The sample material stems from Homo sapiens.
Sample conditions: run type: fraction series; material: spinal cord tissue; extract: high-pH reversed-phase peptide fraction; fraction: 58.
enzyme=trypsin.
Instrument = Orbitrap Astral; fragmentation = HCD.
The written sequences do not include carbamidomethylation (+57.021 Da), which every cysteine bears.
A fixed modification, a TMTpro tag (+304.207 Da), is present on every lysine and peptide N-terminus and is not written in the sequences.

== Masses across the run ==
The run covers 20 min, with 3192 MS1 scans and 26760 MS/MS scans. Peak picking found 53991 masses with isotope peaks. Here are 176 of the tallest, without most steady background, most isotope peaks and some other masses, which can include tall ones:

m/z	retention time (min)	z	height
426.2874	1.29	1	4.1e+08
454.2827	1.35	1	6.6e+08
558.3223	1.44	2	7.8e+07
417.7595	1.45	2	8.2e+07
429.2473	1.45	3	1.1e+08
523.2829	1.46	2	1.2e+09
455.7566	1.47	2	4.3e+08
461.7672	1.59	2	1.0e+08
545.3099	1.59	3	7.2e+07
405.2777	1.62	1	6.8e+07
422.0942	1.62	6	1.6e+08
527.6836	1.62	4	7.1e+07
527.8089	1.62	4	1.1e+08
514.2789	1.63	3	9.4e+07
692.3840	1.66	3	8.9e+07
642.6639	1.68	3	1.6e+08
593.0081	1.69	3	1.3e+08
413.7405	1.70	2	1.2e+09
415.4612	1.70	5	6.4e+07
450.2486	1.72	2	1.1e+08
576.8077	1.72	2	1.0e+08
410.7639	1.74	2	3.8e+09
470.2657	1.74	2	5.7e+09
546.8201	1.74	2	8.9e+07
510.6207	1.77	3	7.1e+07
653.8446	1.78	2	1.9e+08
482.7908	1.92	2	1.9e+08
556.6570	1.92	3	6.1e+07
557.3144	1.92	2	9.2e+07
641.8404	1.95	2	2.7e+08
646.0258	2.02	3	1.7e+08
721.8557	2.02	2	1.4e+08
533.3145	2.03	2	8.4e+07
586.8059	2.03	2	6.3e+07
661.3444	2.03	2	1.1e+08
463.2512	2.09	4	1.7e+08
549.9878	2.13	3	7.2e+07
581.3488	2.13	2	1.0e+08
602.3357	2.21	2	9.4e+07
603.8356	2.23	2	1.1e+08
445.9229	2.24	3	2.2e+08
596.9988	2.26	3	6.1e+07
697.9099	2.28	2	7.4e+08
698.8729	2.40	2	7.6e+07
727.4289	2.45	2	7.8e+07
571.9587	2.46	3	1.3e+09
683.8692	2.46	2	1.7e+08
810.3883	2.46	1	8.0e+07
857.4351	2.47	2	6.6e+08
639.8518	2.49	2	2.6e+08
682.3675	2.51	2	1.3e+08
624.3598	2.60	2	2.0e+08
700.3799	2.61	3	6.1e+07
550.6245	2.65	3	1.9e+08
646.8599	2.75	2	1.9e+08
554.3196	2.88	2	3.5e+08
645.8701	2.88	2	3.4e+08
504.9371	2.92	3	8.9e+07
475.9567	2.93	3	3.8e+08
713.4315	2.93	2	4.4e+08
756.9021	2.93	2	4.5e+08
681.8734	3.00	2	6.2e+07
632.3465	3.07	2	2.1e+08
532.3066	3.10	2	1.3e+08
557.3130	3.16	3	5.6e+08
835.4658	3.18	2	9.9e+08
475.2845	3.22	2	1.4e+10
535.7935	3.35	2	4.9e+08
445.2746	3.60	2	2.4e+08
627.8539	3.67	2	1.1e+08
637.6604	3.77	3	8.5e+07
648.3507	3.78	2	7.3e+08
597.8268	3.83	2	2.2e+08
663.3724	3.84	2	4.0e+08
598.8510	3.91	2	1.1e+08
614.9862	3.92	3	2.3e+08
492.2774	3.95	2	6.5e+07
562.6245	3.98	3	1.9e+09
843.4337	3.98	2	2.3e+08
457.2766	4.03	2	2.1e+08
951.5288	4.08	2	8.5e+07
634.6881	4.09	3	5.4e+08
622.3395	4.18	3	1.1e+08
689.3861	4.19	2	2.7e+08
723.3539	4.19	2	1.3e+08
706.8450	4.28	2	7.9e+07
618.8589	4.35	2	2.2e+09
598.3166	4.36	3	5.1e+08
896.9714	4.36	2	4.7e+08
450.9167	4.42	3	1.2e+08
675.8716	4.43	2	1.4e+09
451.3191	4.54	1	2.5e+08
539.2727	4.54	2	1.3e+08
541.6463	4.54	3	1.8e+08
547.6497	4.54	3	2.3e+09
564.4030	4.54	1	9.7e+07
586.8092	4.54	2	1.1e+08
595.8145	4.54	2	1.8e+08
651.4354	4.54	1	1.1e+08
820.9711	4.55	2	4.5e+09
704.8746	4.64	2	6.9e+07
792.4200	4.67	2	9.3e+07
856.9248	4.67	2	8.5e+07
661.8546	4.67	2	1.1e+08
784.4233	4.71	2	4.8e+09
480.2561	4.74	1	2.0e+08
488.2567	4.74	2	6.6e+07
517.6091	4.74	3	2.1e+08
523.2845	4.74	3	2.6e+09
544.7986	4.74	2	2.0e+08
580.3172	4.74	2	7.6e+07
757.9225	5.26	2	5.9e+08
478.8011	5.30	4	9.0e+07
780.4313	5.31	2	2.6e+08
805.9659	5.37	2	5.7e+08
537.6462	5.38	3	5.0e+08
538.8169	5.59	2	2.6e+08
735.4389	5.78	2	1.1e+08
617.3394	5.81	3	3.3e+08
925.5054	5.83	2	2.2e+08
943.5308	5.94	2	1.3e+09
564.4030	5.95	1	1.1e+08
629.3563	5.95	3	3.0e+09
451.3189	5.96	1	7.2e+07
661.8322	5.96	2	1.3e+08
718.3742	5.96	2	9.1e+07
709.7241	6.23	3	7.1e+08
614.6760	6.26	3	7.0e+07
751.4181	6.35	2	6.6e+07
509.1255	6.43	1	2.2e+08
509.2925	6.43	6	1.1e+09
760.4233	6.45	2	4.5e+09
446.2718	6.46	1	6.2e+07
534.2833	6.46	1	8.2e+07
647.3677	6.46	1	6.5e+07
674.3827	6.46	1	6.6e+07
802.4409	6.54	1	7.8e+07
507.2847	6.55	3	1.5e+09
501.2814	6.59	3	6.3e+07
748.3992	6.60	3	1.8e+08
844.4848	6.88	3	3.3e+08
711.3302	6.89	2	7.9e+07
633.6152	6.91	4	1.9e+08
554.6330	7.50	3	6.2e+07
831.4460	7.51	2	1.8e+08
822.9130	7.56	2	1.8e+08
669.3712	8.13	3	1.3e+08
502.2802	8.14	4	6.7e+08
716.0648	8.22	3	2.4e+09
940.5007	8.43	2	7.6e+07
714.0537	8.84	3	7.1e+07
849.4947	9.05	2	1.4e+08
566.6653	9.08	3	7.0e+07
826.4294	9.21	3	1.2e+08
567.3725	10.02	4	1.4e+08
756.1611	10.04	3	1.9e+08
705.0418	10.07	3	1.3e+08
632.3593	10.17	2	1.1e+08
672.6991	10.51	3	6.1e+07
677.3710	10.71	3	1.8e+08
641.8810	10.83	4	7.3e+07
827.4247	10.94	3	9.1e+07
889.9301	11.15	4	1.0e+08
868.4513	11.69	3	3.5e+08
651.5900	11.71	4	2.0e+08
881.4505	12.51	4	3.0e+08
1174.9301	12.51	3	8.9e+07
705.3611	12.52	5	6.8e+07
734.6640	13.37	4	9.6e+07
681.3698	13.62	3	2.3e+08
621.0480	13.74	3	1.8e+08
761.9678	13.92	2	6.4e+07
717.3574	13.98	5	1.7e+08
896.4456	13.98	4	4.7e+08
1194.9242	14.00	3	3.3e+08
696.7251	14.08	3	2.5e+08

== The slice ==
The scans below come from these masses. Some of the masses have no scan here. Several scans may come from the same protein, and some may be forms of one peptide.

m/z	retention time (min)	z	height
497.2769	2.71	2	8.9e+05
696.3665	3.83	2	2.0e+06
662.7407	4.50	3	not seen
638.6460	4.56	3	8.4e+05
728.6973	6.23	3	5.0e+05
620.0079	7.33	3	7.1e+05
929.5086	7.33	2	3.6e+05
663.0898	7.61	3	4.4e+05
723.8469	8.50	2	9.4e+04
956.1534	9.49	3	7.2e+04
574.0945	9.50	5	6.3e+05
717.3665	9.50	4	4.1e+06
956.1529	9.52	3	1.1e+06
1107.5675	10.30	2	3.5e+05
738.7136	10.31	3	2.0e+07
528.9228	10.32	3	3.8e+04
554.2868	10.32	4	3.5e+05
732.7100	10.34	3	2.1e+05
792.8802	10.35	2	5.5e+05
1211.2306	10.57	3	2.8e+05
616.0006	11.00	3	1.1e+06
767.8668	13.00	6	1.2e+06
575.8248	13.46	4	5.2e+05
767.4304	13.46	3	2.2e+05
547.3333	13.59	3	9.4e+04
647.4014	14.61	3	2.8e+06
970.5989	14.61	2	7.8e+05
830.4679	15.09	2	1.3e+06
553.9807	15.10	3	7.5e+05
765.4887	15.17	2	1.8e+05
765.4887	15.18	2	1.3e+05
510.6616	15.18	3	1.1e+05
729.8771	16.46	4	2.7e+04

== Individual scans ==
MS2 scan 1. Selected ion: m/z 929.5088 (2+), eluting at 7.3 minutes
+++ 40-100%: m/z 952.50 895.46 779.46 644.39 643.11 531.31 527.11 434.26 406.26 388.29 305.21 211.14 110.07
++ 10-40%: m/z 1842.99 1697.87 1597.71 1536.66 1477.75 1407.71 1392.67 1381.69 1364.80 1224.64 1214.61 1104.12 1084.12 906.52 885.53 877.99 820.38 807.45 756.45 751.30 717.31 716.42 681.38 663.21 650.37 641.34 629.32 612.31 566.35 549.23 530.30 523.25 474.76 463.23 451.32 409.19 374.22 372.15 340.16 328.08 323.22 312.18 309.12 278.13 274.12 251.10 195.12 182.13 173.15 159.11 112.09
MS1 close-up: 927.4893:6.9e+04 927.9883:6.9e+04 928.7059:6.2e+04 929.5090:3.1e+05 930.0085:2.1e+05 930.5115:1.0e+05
Best match: EPLYVGVDDDK
Est. probability: 0.99
Protein: ATP-dependent RNA helicase DDX18 (DDX18, Q9NVP1)
Peaks accounted for: 434.26 [b1], 952.50 [y6], 531.31 [b2], 305.21 [cleaved tag], 644.39 [b3], 779.46 [a4], 895.46 [y5], 406.26 [a1], 566.35 [y2], 807.45 [b4], 451.32 [y1], 530.30 [int PLYVG], 1407.71 [b10], 681.38 [y3], 906.52 [b5], 1214.61 [y8]

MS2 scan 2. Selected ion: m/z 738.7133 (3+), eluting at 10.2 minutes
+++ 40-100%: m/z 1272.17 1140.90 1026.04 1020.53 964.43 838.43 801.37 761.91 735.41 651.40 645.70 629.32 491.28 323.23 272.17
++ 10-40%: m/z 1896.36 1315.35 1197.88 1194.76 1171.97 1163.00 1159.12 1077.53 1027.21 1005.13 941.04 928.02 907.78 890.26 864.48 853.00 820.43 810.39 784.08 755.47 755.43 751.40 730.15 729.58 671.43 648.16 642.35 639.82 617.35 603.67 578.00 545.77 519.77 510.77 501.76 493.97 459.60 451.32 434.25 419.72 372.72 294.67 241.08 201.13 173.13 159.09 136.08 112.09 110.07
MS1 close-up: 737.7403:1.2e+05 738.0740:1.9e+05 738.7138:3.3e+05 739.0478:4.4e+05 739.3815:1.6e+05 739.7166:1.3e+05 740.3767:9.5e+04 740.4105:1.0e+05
Best match: EGPYSISVLYGDEEVPR
Est. probability: 0.99
Protein: Filamin-A (FLNA, P21333)
Peaks accounted for: 838.43 [b5], 272.17 [y2], 1020.53 [b7-H2O], 491.28 [b2], 964.43 [y8], 629.32 [y5], 801.37 [y7], 434.25 [b1], 751.40 [b4], 136.08 [Y immonium], 1077.53 [y9], 112.09 [R-NH3 immonium]

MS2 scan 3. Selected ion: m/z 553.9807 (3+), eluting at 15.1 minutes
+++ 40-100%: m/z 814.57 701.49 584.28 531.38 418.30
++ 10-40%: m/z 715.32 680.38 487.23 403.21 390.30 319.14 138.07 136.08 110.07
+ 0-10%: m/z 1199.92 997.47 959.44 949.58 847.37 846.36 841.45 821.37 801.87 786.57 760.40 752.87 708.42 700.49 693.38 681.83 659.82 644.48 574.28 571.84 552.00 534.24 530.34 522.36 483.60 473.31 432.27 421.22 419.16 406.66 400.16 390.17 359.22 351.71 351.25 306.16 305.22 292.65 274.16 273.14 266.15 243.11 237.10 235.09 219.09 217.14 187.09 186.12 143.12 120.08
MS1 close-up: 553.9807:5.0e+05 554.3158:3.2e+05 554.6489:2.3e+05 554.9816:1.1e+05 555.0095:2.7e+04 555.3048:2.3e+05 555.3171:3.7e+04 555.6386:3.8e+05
Best match: LILGLMMPPAHY
Est. probability: 0.99
Protein: Annexin A6 (ANXA6, P08133)
Peaks accounted for: 584.28 [y5], 701.49 [b4], 418.30 [b1], 531.38 [b2], 814.57 [b5], 403.21 [int PPAH], 319.14 [y2], 487.23 [y4], 110.07 [H immonium], 390.30 [a1], 715.32 [y6], 136.08 [Y immonium], 292.65 [y5^2], 644.48 [b3], 305.22 [cleaved tag], 786.57 [a5], 306.16 [int PAH], 266.15 [int PPA], 959.44 [y8], 390.17 [y3], 846.36 [y7]

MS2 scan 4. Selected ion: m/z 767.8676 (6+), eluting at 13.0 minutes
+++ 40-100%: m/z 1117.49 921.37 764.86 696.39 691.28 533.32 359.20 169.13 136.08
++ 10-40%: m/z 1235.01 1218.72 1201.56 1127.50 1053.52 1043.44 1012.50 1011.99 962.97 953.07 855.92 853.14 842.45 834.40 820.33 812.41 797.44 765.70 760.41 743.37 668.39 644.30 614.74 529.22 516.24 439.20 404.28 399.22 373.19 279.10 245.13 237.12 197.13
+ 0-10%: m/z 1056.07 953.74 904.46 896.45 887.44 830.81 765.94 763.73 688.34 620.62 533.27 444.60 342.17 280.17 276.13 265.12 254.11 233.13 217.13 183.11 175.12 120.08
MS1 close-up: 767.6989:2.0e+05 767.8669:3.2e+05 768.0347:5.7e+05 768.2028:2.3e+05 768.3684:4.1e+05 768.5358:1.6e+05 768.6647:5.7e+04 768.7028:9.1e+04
Best match: VEYTPYEEGLHSVDVTYDGSPVPSSPFQVPVTEGCDPSR with an M+1 precursor
Est. probability: 0.90
Protein: Filamin-A (FLNA, P21333)
Peaks accounted for: 359.20 [y3], 1117.49 [y10], 136.08 [Y immonium], 764.86 [prec-NH3^6], 533.32 [b2], 169.13 [int PV-CO], 921.37 [y8], 696.39 [b3], 691.28 [y6], 797.44 [b4], 1012.50 [b15^2 M+1], 644.30 [int PSSPFQ], 1053.52 [b16-H2O^2], 373.19 [int PFQ], 197.13 [int PV], 668.39 [a3], 820.33 [y7], 404.28 [b1], 1201.56 [b18^2], 245.13 [y2-NH3], 237.12 [int YT-CO], 1011.99 [b15^2], 439.20 [int HSVD], 516.24 [int PSSPF], 279.10 [int YD], 276.13 [int FQ], 342.17 [y3-NH3], 120.08 [F immonium], 265.12 [int YT], 175.12 [y1]

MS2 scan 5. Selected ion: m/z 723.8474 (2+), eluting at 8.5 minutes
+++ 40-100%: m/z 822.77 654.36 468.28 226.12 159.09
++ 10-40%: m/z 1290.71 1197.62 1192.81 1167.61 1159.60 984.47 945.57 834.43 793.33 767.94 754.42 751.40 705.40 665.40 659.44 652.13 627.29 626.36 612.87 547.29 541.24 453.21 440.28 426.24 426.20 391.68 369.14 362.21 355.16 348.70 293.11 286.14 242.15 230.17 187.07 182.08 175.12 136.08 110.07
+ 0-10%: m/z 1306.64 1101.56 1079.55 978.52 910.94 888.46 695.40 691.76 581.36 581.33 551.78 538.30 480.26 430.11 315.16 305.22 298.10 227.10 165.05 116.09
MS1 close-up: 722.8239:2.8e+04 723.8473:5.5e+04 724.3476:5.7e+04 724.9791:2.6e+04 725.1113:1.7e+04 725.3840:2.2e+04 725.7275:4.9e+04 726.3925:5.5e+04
Best match: YWPQEAGEY
Est. probability: 0.98
Protein: Filamin-A (FLNA, P21333)
Peaks accounted for: 654.36 [b2], 468.28 [b1], 159.09 [W immonium], 355.16 [int PQE], 182.08 [y1], 293.11 [y2-H2O], 426.20 [int PQEA], 626.36 [a2], 751.40 [b3], 793.33 [y7], 136.08 [Y immonium], 440.28 [a1], 541.24 [int WPQE], 1079.55 [b6], 305.22 [cleaved tag]

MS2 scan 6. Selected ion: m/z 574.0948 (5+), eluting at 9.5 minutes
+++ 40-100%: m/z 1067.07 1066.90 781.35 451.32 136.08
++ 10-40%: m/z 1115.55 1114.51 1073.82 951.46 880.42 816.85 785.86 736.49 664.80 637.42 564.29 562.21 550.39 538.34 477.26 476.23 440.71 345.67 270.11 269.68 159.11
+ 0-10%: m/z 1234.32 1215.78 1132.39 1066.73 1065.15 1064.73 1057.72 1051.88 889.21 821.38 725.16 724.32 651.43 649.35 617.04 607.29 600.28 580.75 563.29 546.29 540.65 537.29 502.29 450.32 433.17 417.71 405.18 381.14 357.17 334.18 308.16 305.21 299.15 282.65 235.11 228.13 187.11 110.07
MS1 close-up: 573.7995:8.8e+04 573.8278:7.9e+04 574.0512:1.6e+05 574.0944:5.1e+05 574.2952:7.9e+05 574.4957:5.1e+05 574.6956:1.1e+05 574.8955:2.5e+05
Best match: DGSCGVAYVVQEPGDYEVSVK
Est. probability: 0.99
Protein: Filamin-A (FLNA, P21333)
Peaks accounted for: 451.32 [y1], 136.08 [Y immonium], 781.35 [b5], 637.42 [y3], 270.11 [int PGD], 951.46 [b7], 564.29 [b3], 736.49 [y4], 562.21 [int PGDYE], 477.26 [b2], 550.39 [y2], 880.42 [b6], 1114.51 [b8], 433.17 [int PGDY], 334.18 [int VAY], 649.35 [y9^2], 305.21 [cleaved tag], 724.32 [b4], 546.29 [b3-H2O], 228.13 [int GVA], 357.17 [int VQE]

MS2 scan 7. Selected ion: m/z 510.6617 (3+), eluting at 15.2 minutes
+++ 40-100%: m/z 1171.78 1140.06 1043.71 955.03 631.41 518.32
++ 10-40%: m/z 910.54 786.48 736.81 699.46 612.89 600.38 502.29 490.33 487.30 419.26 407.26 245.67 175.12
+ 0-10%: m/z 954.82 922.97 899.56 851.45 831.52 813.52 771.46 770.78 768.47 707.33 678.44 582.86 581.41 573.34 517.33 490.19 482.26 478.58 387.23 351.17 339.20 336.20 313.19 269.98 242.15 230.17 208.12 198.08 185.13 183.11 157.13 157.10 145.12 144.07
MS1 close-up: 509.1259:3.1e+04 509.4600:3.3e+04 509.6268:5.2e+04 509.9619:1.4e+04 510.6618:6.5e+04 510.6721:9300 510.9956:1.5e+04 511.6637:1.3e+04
Best match: NVLISVLQAIR
Est. probability: 0.99
Protein: Cytoplasmic FMR1-interacting protein 2 (CYFIP2, Q96F07)
Peaks accounted for: 631.41 [b3], 518.32 [b2], 786.48 [y7], 699.46 [y6], 175.12 [y1], 600.38 [y5], 490.33 [a2], 487.30 [y4], 419.26 [b1], 813.52 [b5-H2O], 768.47 [y7-H2O], 899.56 [y8], 831.52 [b5]

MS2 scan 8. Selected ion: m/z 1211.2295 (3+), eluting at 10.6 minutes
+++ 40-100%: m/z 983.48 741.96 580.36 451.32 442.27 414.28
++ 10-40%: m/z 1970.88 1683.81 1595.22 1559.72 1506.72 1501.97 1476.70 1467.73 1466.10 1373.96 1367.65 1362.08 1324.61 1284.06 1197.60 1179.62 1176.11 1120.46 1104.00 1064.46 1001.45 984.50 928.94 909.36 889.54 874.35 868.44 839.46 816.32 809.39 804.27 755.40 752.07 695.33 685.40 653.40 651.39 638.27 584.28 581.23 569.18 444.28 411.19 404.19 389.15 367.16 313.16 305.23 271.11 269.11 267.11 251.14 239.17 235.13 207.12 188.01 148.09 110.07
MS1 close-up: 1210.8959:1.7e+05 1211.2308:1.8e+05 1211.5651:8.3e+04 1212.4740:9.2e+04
Best match: HPEAEDPSAEHPWCAWDICEAWAEK with an M+2 precursor
Est. probability: 0.90
Protein: Guanine nucleotide-binding protein-like 1 (GNL1, P36915)
Peaks accounted for: 442.27 [b1], 414.28 [a1], 451.32 [y1], 983.48 [b6], 580.36 [y2], 110.07 [H immonium], 651.39 [y3], 1367.65 [b10], 1197.60 [y7], 868.44 [b5], 581.23 [int HPWC], 584.28 [b8^2], 389.15 [int DIC]

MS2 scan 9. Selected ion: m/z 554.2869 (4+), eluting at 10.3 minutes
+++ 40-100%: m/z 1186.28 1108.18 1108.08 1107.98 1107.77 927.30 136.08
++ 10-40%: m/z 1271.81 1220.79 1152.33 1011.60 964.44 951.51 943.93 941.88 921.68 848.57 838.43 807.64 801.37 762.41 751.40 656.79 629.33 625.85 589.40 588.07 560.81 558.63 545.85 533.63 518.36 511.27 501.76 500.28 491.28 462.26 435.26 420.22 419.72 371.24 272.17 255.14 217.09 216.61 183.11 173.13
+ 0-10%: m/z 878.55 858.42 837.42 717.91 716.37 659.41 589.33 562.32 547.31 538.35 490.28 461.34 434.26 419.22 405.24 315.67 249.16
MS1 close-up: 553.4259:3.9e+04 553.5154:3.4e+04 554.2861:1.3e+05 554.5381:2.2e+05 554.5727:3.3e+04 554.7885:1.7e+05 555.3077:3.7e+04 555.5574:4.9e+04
The same neutral mass as scan 2, in a different charge state and at about the same time. Recurring here: scan 2's b1, b2, b4, b5, y2, y5, y7 and y8.
Best match: EGPYSISVLYGDEEVPR
Est. probability: 0.99
Protein: Filamin-A (FLNA, P21333)
Peaks accounted for: 136.08 [Y immonium], 801.37 [y7], 272.17 [y2], 491.28 [b2], 751.40 [b4], 255.14 [y2-NH3], 500.28 [y4], 838.43 [b5], 629.33 [y5], 964.44 [y8], 371.24 [y3], 951.51 [b6], 434.26 [b1]

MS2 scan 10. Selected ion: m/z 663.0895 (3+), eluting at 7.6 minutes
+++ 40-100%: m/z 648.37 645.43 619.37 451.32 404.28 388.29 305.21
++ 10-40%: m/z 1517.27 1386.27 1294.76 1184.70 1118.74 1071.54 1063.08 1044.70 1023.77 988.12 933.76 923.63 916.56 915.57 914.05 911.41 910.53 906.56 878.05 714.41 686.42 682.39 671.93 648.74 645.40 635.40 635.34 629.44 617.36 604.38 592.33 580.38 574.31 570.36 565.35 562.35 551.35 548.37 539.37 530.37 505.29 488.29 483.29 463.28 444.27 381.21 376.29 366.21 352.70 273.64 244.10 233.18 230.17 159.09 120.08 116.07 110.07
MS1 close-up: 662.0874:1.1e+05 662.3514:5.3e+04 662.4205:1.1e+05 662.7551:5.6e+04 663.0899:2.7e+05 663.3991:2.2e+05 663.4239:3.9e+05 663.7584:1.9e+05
Best match: VFYPVKPPK
Est. probability: 0.99
Protein: Intermembrane lipid transfer protein VPS13A (VPS13A, Q96RL7)
Peaks accounted for: 404.28 [b1], 645.43 [y3], 451.32 [y1], 305.21 [cleaved tag], 548.37 [y2], 686.42 [a3], 120.08 [F immonium], 714.41 [b3], 551.35 [b2], 671.93 [b6^2], 376.29 [a1], 580.38 [y5-NH3^2], 539.37 [y4^2], 910.53 [b5]

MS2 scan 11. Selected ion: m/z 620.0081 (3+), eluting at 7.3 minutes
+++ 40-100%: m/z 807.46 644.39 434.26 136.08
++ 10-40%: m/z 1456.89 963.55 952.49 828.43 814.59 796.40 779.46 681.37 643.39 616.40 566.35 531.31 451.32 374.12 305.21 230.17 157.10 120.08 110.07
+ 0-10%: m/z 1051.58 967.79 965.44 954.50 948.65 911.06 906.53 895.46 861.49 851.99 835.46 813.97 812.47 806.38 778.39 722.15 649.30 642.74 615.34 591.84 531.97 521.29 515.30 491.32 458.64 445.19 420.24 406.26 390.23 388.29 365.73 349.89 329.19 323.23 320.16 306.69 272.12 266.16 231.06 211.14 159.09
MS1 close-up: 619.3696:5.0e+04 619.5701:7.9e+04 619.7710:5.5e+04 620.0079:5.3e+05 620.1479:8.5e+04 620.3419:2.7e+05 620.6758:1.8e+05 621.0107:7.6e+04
The same neutral mass as scan 1, at another charge and at about the same time. Recurring here: that scan's b3, b4, b5, y1, y2, y3, y5 and y6.
Best match: EPLYVGVDDDK
Est. probability: 0.99
Protein: ATP-dependent RNA helicase DDX18 (DDX18, Q9NVP1)
Peaks accounted for: 136.08 [Y immonium], 644.39 [b3], 807.46 [b4], 434.26 [b1], 796.40 [y4], 451.32 [y1], 566.35 [y2], 681.37 [y3], 963.55 [b6], 531.31 [b2], 305.21 [cleaved tag], 952.49 [y6], 616.40 [a3], 157.10 [int VG], 779.46 [a4], 906.53 [b5], 320.16 [int YVG], 895.46 [y5], 231.06 [int DD], 272.12 [int GVD], 778.39 [y4-H2O], 211.14 [int PL], 406.26 [a1]

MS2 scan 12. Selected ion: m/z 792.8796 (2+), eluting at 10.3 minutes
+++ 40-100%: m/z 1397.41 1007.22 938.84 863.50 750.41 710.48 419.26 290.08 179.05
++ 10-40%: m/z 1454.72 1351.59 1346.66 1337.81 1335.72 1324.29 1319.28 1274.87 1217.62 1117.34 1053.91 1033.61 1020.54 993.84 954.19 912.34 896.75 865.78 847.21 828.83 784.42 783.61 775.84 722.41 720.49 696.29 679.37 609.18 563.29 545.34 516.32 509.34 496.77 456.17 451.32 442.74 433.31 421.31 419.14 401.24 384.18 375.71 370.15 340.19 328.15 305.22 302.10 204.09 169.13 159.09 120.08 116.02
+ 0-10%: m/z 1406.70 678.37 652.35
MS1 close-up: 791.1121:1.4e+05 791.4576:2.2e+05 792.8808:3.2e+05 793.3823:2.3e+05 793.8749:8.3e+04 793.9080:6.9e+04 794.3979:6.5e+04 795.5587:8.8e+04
Best match: NPYALLGEDEC
Est. probability: 0.99
Protein: Guanine nucleotide-binding protein-like 1 (GNL1, P36915)
Peaks accounted for: 750.41 [b4], 419.26 [b1], 863.50 [b5], 179.05 [y1], 290.08 [y2-H2O], 679.37 [b3], 302.10 [int GED], 1033.61 [b7], 722.41 [a4], 516.32 [b2], 609.18 [y5], 1406.70 [b10]

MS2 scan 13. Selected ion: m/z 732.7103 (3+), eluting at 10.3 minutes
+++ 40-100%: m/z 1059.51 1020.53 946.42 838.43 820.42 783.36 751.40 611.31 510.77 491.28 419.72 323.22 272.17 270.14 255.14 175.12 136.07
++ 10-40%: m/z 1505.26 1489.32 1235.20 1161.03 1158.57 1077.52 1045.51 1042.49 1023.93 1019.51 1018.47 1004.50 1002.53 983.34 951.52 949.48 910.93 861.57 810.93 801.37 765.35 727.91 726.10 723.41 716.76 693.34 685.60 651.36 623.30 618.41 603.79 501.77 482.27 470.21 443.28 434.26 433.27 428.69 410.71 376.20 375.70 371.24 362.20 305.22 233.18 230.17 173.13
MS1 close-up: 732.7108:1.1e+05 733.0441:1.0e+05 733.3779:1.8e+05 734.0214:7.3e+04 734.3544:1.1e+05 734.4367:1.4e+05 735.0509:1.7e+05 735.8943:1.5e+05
Best match: unassigned

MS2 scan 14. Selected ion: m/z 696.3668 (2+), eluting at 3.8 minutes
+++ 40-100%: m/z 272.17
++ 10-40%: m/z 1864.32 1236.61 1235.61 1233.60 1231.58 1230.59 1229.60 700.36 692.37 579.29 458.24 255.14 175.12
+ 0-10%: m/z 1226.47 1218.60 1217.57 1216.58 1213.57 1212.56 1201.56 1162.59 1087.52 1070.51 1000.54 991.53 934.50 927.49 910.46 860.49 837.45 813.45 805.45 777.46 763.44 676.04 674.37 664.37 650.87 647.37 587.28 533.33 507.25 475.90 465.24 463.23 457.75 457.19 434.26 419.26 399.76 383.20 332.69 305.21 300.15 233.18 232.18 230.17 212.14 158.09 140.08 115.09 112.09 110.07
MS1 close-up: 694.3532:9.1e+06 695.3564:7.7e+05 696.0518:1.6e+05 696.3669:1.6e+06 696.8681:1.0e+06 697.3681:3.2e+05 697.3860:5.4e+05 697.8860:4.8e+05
Best match: CNLLEGEPR
Est. probability: 0.99
Protein: Epidermal growth factor receptor (EGFR, P00533)
Peaks accounted for: 272.17 [y2], 175.12 [y1], 255.14 [y2-NH3], 458.24 [y4], 692.37 [b3], 579.29 [b2], 700.36 [y6], 805.45 [b4], 664.37 [a3], 934.50 [b5], 813.45 [y7], 158.09 [y1-NH3], 305.21 [cleaved tag], 927.49 [y8], 991.53 [b6], 777.46 [a4], 910.46 [y8-NH3], 300.15 [int LEG], 112.09 [R-NH3 immonium], 587.28 [y5], 465.24 [b1], 383.20 [y3-H2O], 674.37 [b3-H2O]

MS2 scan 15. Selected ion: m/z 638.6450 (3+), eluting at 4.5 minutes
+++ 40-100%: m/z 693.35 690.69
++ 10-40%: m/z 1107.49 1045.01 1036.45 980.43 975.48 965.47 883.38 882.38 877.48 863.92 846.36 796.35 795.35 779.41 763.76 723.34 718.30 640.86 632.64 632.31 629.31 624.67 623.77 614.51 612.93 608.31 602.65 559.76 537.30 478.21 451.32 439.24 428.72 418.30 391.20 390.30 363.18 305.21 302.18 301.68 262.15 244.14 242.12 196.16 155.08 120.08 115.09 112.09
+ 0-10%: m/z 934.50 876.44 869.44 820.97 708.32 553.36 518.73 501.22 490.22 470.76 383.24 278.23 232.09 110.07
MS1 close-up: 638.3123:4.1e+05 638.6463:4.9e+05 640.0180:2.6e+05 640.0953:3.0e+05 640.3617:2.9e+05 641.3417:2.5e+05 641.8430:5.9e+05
Best match: LCDLAGPSSTESESR with an M+1 precursor
Est. probability: 0.99
Protein: Brefeldin A-inhibited guanine nucleotide-exchange protein 3 (ARFGEF3, Q5TH69)
Peaks accounted for: 693.35 [b3], 1036.45 [y10], 418.30 [b1], 796.35 [y7 M+1], 883.38 [y8 M+1], 632.64 [prec-NH3^3], 882.38 [y8], 262.15 [y2], 1107.49 [y11], 877.48 [b5], 242.12 [int GPS], 632.31 [prec-H2O^3], 112.09 [R-NH3 immonium], 795.35 [y7], 244.14 [y2-H2O], 305.21 [cleaved tag], 390.30 [a1], 934.50 [b6], 518.73 [y10^2], 708.32 [y6], 490.22 [y9^2]

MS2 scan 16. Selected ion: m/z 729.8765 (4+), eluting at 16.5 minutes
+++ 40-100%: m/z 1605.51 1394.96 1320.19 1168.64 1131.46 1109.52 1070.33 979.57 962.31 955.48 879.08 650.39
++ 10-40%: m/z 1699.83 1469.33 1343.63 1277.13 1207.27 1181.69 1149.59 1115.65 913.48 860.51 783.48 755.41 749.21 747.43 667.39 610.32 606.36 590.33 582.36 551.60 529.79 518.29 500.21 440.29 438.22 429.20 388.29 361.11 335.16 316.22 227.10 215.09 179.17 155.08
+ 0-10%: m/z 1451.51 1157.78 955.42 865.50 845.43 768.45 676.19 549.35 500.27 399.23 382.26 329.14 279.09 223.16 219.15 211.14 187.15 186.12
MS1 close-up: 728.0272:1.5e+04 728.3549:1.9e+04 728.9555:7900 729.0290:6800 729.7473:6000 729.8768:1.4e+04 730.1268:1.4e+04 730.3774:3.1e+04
Best match: LMTPIECAMTMMSHIPSVMK
Est. probability: 0.90
Protein: HEAT repeat-containing protein 5B (HEATR5B, Q9P2D3)
Peaks accounted for: 1109.52 [b17-H2O^2], 650.39 [b3], 1115.65 [y7], 1149.59 [b7], 747.43 [b4], 860.51 [b5], 582.36 [y2], 549.35 [b2], 865.50 [y5], 768.45 [y4]

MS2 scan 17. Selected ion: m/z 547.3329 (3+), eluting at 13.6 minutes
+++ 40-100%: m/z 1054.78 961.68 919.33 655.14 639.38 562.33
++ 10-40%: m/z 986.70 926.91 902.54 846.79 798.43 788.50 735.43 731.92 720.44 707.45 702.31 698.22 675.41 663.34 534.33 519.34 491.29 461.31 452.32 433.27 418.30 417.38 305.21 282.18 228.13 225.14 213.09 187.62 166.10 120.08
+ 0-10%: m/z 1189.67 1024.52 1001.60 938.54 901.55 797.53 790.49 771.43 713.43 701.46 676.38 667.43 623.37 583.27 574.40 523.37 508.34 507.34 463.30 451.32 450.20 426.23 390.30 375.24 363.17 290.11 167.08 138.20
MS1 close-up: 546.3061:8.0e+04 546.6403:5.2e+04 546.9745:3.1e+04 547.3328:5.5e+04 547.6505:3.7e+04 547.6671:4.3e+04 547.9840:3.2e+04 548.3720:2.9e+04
Best match: WAILNVMGK
Est. probability: 0.99
Protein: Serine-protein kinase ATM (ATM, Q13315)
Peaks accounted for: 639.38 [y3], 562.33 [b2], 675.41 [b3], 788.50 [b4], 720.44 [y4-H2O], 902.54 [b5], 491.29 [b1], 534.33 [a2], 305.21 [cleaved tag], 508.34 [y2], 463.30 [a1], 451.32 [y1], 1189.67 [b8], 1001.60 [b6]

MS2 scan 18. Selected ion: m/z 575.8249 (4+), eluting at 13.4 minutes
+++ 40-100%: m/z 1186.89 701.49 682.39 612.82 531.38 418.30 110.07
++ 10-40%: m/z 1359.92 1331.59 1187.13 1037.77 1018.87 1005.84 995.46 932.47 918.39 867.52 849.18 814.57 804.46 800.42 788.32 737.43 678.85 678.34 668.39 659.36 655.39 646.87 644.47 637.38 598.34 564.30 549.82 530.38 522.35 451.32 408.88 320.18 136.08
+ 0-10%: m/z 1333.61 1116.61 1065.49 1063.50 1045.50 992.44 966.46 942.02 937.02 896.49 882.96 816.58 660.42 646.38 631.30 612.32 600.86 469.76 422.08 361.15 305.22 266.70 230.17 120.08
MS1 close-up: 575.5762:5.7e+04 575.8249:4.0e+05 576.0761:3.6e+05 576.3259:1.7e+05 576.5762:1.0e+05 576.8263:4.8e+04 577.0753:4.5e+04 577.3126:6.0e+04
Against scan 3, the neutral mass is about 640.35 Da heavier. Recurring here: that scan's b1, b2, b3, b4 and b5. Moved by the same mass, divided by the ion's charge: that scan's y5^2 to 612.82 (y8^2 here).
Best match: LILGLMMPPAHYDAK + a sodium ion in place of a proton (+21.982 Da) (site open)
Est. probability: 0.90
Protein: Annexin A6 (ANXA6, P08133)
Peaks accounted for: 110.07 [H immonium], 701.49 [b4], 612.82 [y8^2], 418.30 [b1], 531.38 [b2], 522.35 [y2], 678.34 [y9^2], 451.32 [y1], 136.08 [Y immonium], 814.57 [b5], 659.36 [y3], 408.88 [y8^3], 644.47 [b3], 564.30 [y7^2]

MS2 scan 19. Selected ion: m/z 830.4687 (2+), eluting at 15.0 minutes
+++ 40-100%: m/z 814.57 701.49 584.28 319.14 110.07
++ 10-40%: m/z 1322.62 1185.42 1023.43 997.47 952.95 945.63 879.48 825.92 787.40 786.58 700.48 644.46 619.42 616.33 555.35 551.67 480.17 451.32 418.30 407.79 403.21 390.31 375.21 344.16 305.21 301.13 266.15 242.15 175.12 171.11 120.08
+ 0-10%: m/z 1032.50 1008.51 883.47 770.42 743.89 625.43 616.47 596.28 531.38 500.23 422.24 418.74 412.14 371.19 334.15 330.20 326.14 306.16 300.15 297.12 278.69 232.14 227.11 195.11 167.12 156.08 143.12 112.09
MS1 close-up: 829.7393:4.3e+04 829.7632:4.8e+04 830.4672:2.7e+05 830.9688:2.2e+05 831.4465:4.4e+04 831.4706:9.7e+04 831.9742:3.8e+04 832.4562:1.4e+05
Same neutral mass as scan 3, in a different charge state and at about the same time. Recurring here: that scan's b1, b2, b3, b4, b5, y2 and y5.
Best match: LILGLMMPPAHY
Est. probability: 0.99
Protein: Annexin A6 (ANXA6, P08133)
Peaks accounted for: 814.57 [b5], 319.14 [y2], 584.28 [y5], 110.07 [H immonium], 701.49 [b4], 418.30 [b1], 403.21 [int PPAH], 644.46 [b3], 305.21 [cleaved tag], 390.31 [a1], 301.13 [y2-H2O], 171.11 [int LG], 266.15 [int PPA], 195.11 [int PP], 531.38 [b2], 616.47 [a3], 143.12 [int LG-CO], 167.12 [int PP-CO]

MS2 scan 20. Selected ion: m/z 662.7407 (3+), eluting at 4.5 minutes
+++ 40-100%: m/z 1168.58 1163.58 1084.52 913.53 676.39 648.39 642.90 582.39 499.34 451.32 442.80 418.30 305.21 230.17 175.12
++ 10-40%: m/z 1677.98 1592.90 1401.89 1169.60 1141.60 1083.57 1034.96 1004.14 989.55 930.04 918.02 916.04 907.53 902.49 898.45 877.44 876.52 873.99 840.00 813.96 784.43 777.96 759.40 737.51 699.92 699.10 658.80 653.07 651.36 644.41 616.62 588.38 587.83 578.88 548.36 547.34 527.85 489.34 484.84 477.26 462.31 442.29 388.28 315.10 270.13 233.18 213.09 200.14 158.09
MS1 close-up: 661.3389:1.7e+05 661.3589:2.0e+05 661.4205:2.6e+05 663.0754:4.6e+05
Best match: KFIWTNHK
Est. probability: 0.99
Protein: NADH dehydrogenase [ubiquinone] 1 alpha subcomplex subunit 12 (NDUFA12, Q9UI09)
Peaks accounted for: 442.80 [b2^2], 499.34 [b3^2], 642.90 [b5^2], 451.32 [y1], 305.21 [cleaved tag], 737.51 [b1], 699.92 [b6^2], 588.38 [y2], 989.55 [y5]

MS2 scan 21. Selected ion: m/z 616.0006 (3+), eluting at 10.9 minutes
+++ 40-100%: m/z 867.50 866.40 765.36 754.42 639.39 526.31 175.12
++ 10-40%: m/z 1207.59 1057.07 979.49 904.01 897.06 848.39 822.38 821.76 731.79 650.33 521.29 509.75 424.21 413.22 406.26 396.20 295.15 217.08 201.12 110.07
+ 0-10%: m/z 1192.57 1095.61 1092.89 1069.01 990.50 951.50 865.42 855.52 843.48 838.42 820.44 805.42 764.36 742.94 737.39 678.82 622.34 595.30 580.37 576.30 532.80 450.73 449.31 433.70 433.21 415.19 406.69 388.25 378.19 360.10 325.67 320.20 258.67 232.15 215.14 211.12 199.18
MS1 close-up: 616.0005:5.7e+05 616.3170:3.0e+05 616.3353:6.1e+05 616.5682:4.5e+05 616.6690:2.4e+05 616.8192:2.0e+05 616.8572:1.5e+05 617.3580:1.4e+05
Best match: TDEDTIIDIITHR
Est. probability: 0.99
Protein: Annexin A6 (ANXA6, P08133)
Peaks accounted for: 765.36 [b4], 866.40 [b5], 867.50 [y7], 639.39 [y5], 754.42 [y6], 526.31 [y4], 175.12 [y1], 521.29 [b2], 848.39 [b5-H2O], 979.49 [b6], 295.15 [y2-NH3], 110.07 [H immonium], 650.33 [b3], 406.26 [b1], 413.22 [y3], 1207.59 [b8], 396.20 [y3-NH3], 217.08 [int DT], 622.34 [a3], 215.14 [int TI], 532.80 [y9-NH3^2], 737.39 [y6-NH3], 360.10 [int DED], 320.20 [y5^2]

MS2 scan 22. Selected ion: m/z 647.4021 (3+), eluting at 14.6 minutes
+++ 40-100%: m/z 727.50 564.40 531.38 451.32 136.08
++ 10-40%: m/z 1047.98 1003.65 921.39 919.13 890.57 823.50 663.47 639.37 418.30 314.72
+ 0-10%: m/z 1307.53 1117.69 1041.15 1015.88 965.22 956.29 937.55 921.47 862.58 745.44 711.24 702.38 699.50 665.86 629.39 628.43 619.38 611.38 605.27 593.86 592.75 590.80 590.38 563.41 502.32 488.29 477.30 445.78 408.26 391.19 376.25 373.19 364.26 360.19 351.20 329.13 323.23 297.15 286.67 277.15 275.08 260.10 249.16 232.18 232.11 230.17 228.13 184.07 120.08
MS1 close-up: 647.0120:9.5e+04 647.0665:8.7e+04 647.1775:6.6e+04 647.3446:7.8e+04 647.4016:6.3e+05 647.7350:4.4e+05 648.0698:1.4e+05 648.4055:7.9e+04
Best match: LLPVYLNCVLK
Est. probability: 0.99
Protein: Protein transport protein Sec24C (SEC24C, P53992)
Peaks accounted for: 727.50 [b4], 564.40 [y2], 531.38 [b2], 136.08 [Y immonium], 451.32 [y1], 890.57 [b5], 418.30 [b1], 663.47 [y3], 1003.65 [b6], 823.50 [y4], 699.50 [a4], 249.16 [int YL-CO], 232.11 [int CV-CO], 1117.69 [b7], 228.13 [int LN], 260.10 [int CV], 937.55 [y5], 628.43 [b3], 277.15 [int YL], 862.58 [a5], 360.19 [int PVY], 373.19 [int CVL], 391.19 [int YLN]

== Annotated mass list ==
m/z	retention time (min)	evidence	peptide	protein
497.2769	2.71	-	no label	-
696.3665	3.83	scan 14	CNLLEGEPR	EGFR
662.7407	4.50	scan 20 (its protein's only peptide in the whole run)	KFIWTNHK	NDUFA12 (rests on one peptide)
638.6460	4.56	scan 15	LCDLAGPSSTESESR with an M+1 precursor	ARFGEF3
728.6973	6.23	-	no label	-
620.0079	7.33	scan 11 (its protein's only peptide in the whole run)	EPLYVGVDDDK	DDX18 (rests on one peptide)
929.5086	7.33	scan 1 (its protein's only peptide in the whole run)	EPLYVGVDDDK	DDX18 (rests on one peptide)
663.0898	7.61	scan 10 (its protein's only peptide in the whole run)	VFYPVKPPK	VPS13A (rests on one peptide)
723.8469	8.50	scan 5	YWPQEAGEY	FLNA
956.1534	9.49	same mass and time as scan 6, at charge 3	DGSCGVAYVVQEPGDYEVSVK	FLNA
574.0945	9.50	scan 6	DGSCGVAYVVQEPGDYEVSVK	FLNA
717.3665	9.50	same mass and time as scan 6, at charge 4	DGSCGVAYVVQEPGDYEVSVK	FLNA
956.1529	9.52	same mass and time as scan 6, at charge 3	DGSCGVAYVVQEPGDYEVSVK	FLNA
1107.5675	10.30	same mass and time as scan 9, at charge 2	EGPYSISVLYGDEEVPR	FLNA
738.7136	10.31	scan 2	EGPYSISVLYGDEEVPR	FLNA
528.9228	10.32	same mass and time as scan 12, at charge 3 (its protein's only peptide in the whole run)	NPYALLGEDEC	GNL1 (rests on one peptide)
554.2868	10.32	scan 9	EGPYSISVLYGDEEVPR	FLNA
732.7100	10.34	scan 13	no label	-
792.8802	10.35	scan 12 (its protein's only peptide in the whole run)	NPYALLGEDEC	GNL1 (rests on one peptide)
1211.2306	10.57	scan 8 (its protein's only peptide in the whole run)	HPEAEDPSAEHPWCAWDICEAWAEK with an M+2 precursor	GNL1 (rests on one peptide)
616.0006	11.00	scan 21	TDEDTIIDIITHR	ANXA6
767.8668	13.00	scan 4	VEYTPYEEGLHSVDVTYDGSPVPSSPFQVPVTEGCDPSR with an M+1 precursor	FLNA
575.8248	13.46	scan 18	LILGLMMPPAHYDAK + a sodium ion in place of a proton (+21.982 Da) (site open)	ANXA6
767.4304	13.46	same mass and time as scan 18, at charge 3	LILGLMMPPAHYDAK and a sodium ion in place of a proton (+21.982 Da), position not fixed by the fragments	ANXA6
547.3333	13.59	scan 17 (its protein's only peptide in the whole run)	WAILNVMGK	ATM (rests on one peptide)
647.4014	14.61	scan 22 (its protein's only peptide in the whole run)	LLPVYLNCVLK	SEC24C (rests on one peptide)
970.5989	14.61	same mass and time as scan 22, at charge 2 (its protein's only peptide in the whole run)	LLPVYLNCVLK	SEC24C (rests on one peptide)
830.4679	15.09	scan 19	LILGLMMPPAHY	ANXA6
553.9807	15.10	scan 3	LILGLMMPPAHY	ANXA6
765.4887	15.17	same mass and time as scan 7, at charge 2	NVLISVLQAIR	CYFIP2
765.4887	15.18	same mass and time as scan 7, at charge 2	NVLISVLQAIR	CYFIP2
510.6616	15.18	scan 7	NVLISVLQAIR	CYFIP2
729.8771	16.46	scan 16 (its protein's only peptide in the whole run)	LMTPIECAMTMMSHIPSVMK	HEATR5B (rests on one peptide)

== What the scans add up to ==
- Scans 2, 4, 5, 6 and 9: 4 peptides of Filamin-A (FLNA, P21333). These scans cover residues 635-643, 1319-1357, 1516-1532 and 2290-2310 of its 2647 residues.
- Scans 3, 18, 19 and 21: 3 peptides of Annexin A6 (ANXA6, P08133). These scans cover residues 381-393 and 428-442 of its 673 residues.
- Scans 8 and 12: 2 peptides of Guanine nucleotide-binding protein-like 1 (GNL1, P36915). These scans cover residues 461-485 and 597-607 of its 607 residues.